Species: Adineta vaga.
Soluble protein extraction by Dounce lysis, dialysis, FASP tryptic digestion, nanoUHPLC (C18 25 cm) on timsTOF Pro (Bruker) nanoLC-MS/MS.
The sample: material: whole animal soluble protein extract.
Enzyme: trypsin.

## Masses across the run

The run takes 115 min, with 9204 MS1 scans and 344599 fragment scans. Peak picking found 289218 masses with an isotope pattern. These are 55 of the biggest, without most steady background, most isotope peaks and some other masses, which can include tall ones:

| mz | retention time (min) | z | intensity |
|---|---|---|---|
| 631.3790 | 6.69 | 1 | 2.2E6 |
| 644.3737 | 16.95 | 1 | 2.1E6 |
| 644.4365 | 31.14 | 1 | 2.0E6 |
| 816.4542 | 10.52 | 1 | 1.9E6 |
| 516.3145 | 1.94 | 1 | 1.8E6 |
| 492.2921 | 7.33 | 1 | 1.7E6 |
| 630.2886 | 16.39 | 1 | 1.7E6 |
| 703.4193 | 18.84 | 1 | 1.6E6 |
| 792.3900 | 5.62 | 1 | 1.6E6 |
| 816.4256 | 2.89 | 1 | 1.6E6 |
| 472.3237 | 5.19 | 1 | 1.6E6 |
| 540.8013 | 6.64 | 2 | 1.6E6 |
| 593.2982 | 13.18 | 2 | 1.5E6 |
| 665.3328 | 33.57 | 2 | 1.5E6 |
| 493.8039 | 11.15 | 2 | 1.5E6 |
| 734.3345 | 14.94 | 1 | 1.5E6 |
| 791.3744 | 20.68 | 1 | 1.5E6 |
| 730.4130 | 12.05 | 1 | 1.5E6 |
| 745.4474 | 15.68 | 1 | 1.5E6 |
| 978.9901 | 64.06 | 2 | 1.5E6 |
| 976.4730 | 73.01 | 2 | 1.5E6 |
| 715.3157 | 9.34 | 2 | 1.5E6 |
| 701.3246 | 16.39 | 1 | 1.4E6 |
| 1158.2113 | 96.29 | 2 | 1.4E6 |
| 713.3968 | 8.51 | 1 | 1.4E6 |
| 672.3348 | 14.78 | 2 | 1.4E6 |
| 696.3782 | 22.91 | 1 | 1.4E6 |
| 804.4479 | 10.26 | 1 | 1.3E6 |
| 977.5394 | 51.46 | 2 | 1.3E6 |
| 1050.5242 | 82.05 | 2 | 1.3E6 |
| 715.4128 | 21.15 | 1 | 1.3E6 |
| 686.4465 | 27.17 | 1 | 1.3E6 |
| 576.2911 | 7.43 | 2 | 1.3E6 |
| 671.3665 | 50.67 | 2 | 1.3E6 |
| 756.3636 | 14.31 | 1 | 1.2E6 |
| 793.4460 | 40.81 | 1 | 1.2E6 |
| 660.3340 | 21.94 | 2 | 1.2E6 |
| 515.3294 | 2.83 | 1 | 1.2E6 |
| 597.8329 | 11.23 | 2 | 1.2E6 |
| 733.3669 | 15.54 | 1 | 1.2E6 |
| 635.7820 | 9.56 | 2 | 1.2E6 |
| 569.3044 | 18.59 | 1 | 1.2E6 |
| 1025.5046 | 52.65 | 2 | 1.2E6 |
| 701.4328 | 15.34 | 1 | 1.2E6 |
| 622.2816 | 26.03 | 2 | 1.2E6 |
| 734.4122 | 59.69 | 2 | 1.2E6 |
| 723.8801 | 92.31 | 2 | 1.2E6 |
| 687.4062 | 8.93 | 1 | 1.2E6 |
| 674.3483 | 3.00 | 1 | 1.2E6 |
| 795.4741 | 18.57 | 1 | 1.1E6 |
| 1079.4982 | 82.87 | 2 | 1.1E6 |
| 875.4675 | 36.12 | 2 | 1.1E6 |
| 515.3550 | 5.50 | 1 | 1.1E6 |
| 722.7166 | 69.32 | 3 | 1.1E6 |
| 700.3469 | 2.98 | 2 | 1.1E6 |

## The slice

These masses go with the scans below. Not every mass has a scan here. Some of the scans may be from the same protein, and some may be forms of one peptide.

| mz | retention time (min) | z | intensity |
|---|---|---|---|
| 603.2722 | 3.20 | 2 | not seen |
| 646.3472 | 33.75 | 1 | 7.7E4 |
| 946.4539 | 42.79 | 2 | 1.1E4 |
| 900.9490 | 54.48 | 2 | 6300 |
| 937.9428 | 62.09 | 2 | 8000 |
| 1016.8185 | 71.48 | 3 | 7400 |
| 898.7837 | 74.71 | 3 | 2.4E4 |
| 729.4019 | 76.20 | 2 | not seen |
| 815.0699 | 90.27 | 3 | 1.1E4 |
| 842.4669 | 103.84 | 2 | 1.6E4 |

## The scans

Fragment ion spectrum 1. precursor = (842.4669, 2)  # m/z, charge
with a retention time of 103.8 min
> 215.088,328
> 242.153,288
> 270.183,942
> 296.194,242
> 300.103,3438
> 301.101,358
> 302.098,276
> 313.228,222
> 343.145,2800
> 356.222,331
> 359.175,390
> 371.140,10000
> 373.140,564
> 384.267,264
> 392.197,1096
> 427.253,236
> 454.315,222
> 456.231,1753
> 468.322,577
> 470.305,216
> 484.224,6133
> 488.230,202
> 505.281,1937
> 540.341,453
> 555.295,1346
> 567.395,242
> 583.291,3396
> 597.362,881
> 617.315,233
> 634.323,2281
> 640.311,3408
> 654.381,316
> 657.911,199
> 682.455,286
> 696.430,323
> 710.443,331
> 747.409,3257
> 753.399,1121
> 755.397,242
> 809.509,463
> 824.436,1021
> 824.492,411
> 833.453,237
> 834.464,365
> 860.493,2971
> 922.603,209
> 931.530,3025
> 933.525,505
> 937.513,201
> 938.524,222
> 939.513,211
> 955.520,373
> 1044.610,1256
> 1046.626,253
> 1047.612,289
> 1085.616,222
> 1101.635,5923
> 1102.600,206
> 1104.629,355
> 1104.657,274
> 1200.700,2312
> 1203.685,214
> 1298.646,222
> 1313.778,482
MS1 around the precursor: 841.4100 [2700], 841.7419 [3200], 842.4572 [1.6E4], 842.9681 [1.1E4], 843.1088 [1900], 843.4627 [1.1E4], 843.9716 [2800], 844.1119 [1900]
Proposed peptide: C(+39.99)VGALVGLAILELNMK - moderate
Fragment matches:
392.197: y3
505.281: y4
634.323: y5
747.409: y6
860.493: y7
931.530: y8
1044.610: y9
1101.635: y10
1200.700: y11
1313.778: y12
300.103: b3
371.140: b4
484.224: b5
583.291: b6
640.311: b7
753.399: b8
824.436: b9
937.513: b10
215.088: a2
343.145: a4
456.231: a5
555.295: a6
833.453: precursor-H2O++
270.183: int(LVG)
359.175: int(LNM)
427.253: int(AILE)
938.524: b10 isotope

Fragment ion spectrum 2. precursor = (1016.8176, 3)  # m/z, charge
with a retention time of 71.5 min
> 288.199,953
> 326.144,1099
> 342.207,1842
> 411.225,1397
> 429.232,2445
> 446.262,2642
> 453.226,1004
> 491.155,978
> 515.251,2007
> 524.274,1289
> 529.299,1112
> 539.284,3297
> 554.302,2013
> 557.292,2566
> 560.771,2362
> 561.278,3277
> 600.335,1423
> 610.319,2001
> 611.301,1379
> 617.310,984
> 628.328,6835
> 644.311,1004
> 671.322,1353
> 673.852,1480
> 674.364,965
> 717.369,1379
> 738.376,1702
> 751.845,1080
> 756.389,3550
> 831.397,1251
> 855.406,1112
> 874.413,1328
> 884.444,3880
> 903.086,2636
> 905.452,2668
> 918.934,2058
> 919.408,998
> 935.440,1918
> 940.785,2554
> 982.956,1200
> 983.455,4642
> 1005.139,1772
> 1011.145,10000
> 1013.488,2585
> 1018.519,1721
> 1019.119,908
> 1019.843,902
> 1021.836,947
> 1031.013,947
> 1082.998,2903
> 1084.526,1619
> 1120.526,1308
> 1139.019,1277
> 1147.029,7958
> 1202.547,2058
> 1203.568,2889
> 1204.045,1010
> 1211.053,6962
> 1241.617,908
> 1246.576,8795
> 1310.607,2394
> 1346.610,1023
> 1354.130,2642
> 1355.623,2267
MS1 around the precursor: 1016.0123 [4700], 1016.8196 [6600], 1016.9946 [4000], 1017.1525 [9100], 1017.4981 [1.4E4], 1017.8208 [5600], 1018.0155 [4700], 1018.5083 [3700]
Proposed peptide: LDLNQATQEAQQC(+57.02)SDLLSQSTYHEIR - very strong
Fragment matches:
288.199: y2
554.302: y4
717.369: y5
905.452: y7
453.226: y7++
1120.526: y9
560.771: y9++
617.310: y10++
673.852: y11++
918.934: y15++
982.956: y16++
1082.998: y18++
1147.029: y19++
1354.130: y23++
903.086: y23+++
342.207: b3
756.389: b7
884.444: b8
1013.488: b9
1084.526: b10
738.376: b7-H2O
1011.145: precursor-NH3+++
429.232: int(SDLL)
491.155: int(QC(+57.02)SD)
561.278: y9++ isotope

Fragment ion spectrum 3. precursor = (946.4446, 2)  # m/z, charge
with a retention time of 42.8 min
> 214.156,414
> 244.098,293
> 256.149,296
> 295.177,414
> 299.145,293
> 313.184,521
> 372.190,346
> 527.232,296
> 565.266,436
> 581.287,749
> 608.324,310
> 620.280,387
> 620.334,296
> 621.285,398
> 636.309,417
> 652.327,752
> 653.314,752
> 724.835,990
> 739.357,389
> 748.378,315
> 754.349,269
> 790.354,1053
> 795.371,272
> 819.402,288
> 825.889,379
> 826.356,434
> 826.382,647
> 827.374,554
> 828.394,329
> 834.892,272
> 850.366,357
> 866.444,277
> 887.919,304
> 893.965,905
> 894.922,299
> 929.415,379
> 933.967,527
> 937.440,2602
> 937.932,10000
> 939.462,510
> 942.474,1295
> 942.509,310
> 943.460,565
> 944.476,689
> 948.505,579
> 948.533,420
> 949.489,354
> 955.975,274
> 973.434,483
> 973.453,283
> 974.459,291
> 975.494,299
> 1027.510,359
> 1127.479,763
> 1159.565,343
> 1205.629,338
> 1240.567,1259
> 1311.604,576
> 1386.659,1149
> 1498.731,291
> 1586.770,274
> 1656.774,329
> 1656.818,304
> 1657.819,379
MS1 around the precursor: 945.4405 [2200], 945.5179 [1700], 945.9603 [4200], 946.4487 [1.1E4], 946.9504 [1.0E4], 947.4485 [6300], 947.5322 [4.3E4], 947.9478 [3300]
Proposed peptide: QLAMHALNYTENEAMR - very strong
Fragment matches:
620.280: y5
850.366: y7
1127.479: y9
1240.567: y10
1311.604: y11
724.835: y12++
790.354: y13++
313.184: b3
581.287: b5
652.327: b6
1386.659: b12
295.177: b3-H2O
748.378: b7-NH3
214.156: a2
937.440: precursor-H2O++
937.932: precursor-NH3++

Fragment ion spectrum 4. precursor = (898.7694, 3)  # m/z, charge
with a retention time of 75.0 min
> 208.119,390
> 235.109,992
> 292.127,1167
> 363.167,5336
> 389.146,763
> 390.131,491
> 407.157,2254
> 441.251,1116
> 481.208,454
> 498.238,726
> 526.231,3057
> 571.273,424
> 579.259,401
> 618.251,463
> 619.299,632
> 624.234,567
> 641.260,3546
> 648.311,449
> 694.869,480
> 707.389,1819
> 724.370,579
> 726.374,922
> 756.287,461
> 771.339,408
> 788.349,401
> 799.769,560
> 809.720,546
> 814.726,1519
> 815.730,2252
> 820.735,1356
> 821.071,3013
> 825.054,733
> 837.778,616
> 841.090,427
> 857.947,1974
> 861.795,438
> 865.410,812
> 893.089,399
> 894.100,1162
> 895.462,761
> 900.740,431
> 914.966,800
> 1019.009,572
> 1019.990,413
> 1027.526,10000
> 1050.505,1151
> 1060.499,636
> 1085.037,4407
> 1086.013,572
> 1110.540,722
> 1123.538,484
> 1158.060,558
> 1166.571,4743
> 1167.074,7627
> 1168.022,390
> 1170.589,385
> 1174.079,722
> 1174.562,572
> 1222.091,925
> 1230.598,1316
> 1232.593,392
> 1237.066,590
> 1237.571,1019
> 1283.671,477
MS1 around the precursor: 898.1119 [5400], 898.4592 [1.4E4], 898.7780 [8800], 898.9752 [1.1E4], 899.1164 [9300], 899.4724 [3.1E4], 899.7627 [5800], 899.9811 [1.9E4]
Proposed peptide: AYQYDPQNPMVLNHLANHFFFK - strong
Fragment matches:
441.251: y3
857.947: y14++
914.966: y15++
1027.526: y17++
1085.037: y18++
1166.571: y19++
1230.598: y20++
820.735: y20+++
235.109: b2
363.167: b3
526.231: b4
641.260: b5
1019.009: y17-NH3++
1158.060: y19-NH3++
1222.091: y20-NH3++
624.234: b5-NH3
498.238: a4
893.089: precursor-NH3+++
292.127: int(YQ)
407.157: int(QYD)
821.071: y20+++ isotope
1167.074: y19++ isotope

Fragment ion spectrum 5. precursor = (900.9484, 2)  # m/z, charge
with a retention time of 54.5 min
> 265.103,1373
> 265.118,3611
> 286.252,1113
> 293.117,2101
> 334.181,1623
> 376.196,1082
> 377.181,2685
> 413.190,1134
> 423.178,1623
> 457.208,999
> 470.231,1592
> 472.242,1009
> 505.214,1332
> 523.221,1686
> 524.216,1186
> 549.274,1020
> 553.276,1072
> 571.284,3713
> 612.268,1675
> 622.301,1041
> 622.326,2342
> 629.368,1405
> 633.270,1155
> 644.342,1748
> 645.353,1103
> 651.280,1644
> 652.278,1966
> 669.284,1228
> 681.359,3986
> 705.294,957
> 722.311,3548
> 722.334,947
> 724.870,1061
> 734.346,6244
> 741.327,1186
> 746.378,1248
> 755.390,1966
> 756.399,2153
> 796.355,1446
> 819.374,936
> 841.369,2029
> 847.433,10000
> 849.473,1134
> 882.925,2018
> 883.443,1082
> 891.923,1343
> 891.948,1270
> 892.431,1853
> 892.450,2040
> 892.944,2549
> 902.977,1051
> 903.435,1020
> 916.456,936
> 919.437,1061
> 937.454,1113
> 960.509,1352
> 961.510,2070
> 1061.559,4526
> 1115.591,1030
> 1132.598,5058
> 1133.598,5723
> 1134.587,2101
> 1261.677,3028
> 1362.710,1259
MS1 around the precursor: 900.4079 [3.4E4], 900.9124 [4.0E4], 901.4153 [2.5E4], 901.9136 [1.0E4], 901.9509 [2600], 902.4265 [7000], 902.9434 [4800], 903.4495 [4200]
Proposed peptide: EYFTQATLLYTHADK - very strong
Fragment matches:
470.231: y4
571.284: y5
734.346: y6
847.433: y7
960.509: y8
1061.559: y9
1132.598: y10
681.359: y12++
293.117: b2
669.284: b5
841.369: b7
553.276: y5-H2O
472.242: y8-NH3++
1115.591: y10-NH3
622.326: y11-NH3++
746.378: y13-NH3++
523.221: b4-H2O
651.280: b5-H2O
722.311: b6-H2O
819.374: b14-NH3++
265.118: a2
891.948: precursor-H2O++
892.431: precursor-NH3++
377.181: int(FTQ)
892.450: precursor-H2O++ isotope
892.944: precursor-H2O++ 2nd isotope
1133.598: y10 isotope

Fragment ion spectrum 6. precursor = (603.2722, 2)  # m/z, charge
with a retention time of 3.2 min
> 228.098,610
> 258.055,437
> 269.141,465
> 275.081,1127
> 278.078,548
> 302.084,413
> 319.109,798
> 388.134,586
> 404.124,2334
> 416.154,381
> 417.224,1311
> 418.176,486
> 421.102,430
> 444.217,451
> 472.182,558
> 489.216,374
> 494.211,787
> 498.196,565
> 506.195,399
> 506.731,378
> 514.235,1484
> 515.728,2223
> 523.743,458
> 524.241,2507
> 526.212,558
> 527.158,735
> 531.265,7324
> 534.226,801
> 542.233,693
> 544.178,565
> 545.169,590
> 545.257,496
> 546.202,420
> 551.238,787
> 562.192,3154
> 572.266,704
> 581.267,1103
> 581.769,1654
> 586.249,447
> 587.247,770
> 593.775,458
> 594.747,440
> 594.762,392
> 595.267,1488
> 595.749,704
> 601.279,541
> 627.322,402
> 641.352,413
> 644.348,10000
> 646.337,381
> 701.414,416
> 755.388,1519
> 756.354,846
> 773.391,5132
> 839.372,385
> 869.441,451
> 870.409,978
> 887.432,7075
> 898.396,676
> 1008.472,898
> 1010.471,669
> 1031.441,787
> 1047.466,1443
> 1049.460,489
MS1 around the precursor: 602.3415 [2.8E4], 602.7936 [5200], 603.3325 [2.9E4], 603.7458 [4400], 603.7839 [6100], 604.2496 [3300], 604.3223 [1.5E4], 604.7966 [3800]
Proposed peptide: SAC(+57.02)NEINNQR - very strong
Fragment matches:
417.224: y3
531.265: y4
644.348: y5
773.391: y6
887.432: y7
444.217: y7++
1047.466: y8
524.241: y8++
319.109: b3
562.192: b5
1031.441: b9
514.235: y4-NH3
627.322: y5-NH3
755.388: y6-H2O
756.354: y6-NH3
870.409: y7-NH3
515.728: y8-NH3++
551.238: y9-NH3++
544.178: b5-H2O
545.169: b5-NH3
594.762: precursor-NH3++
275.081: int(C(+57.02)N)
404.124: int(C(+57.02)NE)

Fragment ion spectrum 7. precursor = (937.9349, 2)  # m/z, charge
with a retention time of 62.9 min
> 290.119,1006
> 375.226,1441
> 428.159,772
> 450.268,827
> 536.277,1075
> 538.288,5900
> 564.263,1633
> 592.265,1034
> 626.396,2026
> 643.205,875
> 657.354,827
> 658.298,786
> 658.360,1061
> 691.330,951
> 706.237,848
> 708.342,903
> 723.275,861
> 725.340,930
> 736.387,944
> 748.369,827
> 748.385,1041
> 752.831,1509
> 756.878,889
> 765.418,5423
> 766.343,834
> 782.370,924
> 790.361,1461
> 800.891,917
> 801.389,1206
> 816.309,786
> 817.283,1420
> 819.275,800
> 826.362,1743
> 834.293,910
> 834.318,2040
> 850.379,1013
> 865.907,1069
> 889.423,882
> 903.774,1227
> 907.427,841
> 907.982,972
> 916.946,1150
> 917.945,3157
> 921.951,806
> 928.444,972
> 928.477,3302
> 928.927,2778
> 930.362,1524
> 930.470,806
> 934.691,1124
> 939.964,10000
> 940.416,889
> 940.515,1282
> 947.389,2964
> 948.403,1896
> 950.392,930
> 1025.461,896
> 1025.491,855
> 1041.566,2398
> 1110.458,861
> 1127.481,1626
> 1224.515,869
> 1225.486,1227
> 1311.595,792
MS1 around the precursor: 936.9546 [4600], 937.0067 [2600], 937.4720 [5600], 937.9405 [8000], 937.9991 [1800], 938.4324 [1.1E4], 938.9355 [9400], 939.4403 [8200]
Compared with scan 3, this peptide measures about 17.02 Da lighter. The peaks in common include scan 3's y7, y9, y11 and y13++. Shifted by that mass: that scan's b5 to 564.263.
Proposed peptide: (-17.03)-QLAMHALNYTENEAMR - strong
Fragment matches:
850.379: y7
1127.481: y9
1311.595: y11
790.361: y13++
564.263: b5
748.385: b7
1025.491: b9
1110.458: y9-NH3
928.927: precursor-H2O++

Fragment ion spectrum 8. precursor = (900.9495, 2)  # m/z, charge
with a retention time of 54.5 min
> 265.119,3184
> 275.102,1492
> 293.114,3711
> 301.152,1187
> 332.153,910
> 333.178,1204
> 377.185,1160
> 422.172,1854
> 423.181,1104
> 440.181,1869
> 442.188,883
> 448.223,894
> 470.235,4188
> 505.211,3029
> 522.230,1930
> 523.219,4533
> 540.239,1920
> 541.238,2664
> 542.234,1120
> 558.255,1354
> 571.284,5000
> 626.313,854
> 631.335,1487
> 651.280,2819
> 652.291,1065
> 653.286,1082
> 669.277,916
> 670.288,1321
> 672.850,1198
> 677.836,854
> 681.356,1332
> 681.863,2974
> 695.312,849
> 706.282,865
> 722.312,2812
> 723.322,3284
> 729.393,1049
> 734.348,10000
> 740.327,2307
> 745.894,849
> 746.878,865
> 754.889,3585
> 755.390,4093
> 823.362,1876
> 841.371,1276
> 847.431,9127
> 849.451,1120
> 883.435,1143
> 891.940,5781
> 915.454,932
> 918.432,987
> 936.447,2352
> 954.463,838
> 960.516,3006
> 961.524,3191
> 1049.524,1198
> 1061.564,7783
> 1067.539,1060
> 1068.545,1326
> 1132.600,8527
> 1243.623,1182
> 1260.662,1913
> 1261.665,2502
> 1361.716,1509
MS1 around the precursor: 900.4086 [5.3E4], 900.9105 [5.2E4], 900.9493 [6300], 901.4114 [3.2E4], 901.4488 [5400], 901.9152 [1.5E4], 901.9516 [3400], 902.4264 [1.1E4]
Same precursor as scan 5 and at about the same time. The peaks in common include scan 5's y4, y5, y6, y7, y8, y9, y10 and y12++.
Proposed peptide: EYFTQATLLYTHADK - very strong
Fragment matches:
333.178: y3
470.235: y4
571.284: y5
734.348: y6
847.431: y7
960.516: y8
1061.564: y9
1132.600: y10
1260.662: y11
1361.716: y12
681.356: y12++
754.889: y13++
293.114: b2
440.181: b3
541.238: b4
740.327: b6
841.371: b7
954.463: b8
1067.539: b9
1243.623: y11-NH3
672.850: y12-NH3++
745.894: y13-H2O++
275.102: b2-H2O
422.172: b3-H2O
523.219: b4-H2O
651.280: b5-H2O
722.312: b6-H2O
823.362: b7-H2O
936.447: b8-H2O
1049.524: b9-H2O
265.119: a2
891.940: precursor-H2O++
301.152: int(TQA)
377.185: int(FTQ)
448.223: int(FTQA)
755.390: y13++ isotope
961.524: y8 isotope
1068.545: b9 isotope
1261.665: y11 isotope

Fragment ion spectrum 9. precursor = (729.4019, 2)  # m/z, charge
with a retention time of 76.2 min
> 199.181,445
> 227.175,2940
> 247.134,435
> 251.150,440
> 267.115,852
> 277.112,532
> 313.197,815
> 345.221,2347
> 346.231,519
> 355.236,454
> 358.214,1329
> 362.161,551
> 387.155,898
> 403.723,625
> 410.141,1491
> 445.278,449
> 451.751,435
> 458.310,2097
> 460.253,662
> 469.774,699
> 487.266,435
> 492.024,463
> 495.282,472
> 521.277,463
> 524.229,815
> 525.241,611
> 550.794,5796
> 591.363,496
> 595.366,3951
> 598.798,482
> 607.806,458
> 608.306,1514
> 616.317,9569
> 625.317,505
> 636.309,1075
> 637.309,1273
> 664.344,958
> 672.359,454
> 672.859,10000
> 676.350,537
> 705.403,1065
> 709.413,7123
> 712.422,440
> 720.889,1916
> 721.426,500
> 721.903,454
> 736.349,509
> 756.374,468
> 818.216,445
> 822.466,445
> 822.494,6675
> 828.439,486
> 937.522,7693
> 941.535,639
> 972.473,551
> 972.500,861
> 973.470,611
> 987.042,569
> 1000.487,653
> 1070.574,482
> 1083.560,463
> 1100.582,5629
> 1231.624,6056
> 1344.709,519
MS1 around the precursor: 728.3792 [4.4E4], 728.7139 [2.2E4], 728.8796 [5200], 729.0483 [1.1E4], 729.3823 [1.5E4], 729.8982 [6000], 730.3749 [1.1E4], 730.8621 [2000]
Proposed peptide: ILMYDLNHLLGR - very strong
Fragment matches:
345.221: y3
458.310: y4
595.366: y5
709.413: y6
822.494: y7
937.522: y8
1100.582: y9
550.794: y9++
1231.624: y10
616.317: y10++
1344.709: y11
672.859: y11++
227.175: b2
358.214: b3
521.277: b4
636.309: b5
1000.487: b8
460.253: y8-H2O++
1083.560: y9-NH3
607.806: y10-NH3++
664.344: y11-NH3++
199.181: a2
608.306: a5
972.500: a8
720.889: precursor-NH3++
251.150: int(HL)

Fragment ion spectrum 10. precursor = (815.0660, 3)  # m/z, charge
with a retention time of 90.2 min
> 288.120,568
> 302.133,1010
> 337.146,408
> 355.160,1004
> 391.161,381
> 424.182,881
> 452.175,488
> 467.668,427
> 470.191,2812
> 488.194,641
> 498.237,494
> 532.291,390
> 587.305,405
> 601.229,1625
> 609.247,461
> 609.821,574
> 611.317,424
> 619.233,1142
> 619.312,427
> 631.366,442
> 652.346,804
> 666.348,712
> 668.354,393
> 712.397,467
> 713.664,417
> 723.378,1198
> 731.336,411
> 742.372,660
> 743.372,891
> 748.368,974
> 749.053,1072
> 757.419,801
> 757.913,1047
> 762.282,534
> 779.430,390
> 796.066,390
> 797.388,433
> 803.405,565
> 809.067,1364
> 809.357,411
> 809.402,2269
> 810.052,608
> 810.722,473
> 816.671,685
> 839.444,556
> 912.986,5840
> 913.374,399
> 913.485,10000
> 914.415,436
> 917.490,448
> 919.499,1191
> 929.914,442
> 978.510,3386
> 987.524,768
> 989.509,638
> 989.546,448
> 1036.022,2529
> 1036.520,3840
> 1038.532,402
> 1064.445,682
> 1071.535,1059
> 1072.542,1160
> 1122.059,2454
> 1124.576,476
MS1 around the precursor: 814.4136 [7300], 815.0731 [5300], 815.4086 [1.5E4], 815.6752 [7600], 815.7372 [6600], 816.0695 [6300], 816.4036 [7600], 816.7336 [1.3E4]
Proposed peptide: EATADMPDVWLNIAHIYVEQK - strong
Fragment matches:
666.348: y5
779.430: y6
987.524: y8
757.419: y12++
912.986: y15++
978.510: y16++
1036.022: y17++
1071.535: y18++
1122.059: y19++
302.133: b3
488.194: b5
619.233: b6
355.160: b4-H2O
470.191: b5-H2O
601.229: b6-H2O
809.067: precursor-H2O+++
809.402: precursor-NH3+++
288.120: int(TAD)
498.237: int(PDVW)
611.317: int(PDVWL)
913.485: y15++ isotope
1036.520: y17++ isotope

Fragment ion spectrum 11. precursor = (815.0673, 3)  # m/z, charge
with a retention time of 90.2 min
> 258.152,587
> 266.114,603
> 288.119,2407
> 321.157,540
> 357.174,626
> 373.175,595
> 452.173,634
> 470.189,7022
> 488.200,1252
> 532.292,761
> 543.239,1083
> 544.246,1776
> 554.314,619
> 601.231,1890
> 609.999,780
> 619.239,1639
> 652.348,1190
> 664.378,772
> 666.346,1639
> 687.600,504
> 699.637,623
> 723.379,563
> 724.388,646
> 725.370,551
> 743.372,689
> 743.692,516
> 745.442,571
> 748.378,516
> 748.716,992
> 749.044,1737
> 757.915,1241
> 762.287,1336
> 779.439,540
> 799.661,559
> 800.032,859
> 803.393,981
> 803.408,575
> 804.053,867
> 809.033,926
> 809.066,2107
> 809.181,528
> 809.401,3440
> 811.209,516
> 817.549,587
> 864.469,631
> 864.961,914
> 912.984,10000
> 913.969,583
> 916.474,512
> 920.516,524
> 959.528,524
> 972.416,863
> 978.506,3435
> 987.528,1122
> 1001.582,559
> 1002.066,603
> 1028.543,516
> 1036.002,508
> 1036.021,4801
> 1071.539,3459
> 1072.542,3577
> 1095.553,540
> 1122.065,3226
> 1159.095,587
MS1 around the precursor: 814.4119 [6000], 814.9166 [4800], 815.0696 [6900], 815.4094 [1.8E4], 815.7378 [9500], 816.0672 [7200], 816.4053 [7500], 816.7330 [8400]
The same precursor as scan 10 and at about the same time. The peaks in common include scan 10's y5, y6, y8, y15++, y16++, y17++, y18++ and y19++.
Proposed peptide: EATADMPDVWLNIAHIYVEQK - very strong
Fragment matches:
666.346: y5
779.439: y6
987.528: y8
664.378: y11++
864.469: y14++
912.984: y15++
978.506: y16++
1036.021: y17++
1071.539: y18++
1122.065: y19++
748.378: y19+++
373.175: b4
488.200: b5
619.239: b6
470.189: b5-H2O
601.231: b6-H2O
809.066: precursor-H2O+++
809.401: precursor-NH3+++
288.119: int(TAD)
748.716: y19+++ isotope
749.044: y19+++ 2nd isotope

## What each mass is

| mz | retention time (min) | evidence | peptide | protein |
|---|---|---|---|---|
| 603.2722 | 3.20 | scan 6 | SAC(+57.02)NEINNQR | Tetratricopeptide repeat protein 21A/21B fourth ARM domain-containing protein (A0A814XZI7) |
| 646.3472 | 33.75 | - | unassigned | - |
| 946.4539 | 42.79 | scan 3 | QLAMHALNYTENEAMR | Tetratricopeptide repeat protein 21A/21B fourth ARM domain-containing protein (A0A814XZI7) |
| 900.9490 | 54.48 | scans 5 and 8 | EYFTQATLLYTHADK | Tetratricopeptide repeat protein 21A/21B fourth ARM domain-containing protein (A0A814XZI7) |
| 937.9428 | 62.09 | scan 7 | (-17.03)-QLAMHALNYTENEAMR | Tetratricopeptide repeat protein 21A/21B fourth ARM domain-containing protein (A0A814XZI7) |
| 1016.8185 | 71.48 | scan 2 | LDLNQATQEAQQC(+57.02)SDLLSQSTYHEIR | a variant or close relative of Tetratricopeptide repeat protein 21A/21B fourth ARM domain-containing protein (A0A814XZI7) |
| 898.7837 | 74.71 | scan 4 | AYQYDPQNPMVLNHLANHFFFK | a variant or close relative of Tetratricopeptide repeat protein 21A/21B fourth ARM domain-containing protein (A0A814XZI7) |
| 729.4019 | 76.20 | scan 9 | ILMYDLNHLLGR | Tetratricopeptide repeat protein 21A/21B fourth ARM domain-containing protein (A0A814XZI7) |
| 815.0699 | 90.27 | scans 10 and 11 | EATADMPDVWLNIAHIYVEQK | a variant or close relative of Tetratricopeptide repeat protein 21A/21B fourth ARM domain-containing protein (A0A814XZI7) |
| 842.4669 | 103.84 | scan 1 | C(+39.99)VGALVGLAILELNMK (uncertain) | Tetratricopeptide repeat protein 21A/21B fourth ARM domain-containing protein (A0A814XZI7), if the peptide is right |

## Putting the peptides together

- Scans 2, 3, 4, 5, 6, 7, 8, 9, 10 and 11: 7 peptides of Tetratricopeptide repeat protein 21A/21B fourth ARM domain-containing protein (IZO911_LOCUS29819, A0A814XZI7, Adineta steineri) or of its close relatives. Scan 1 may belong here too.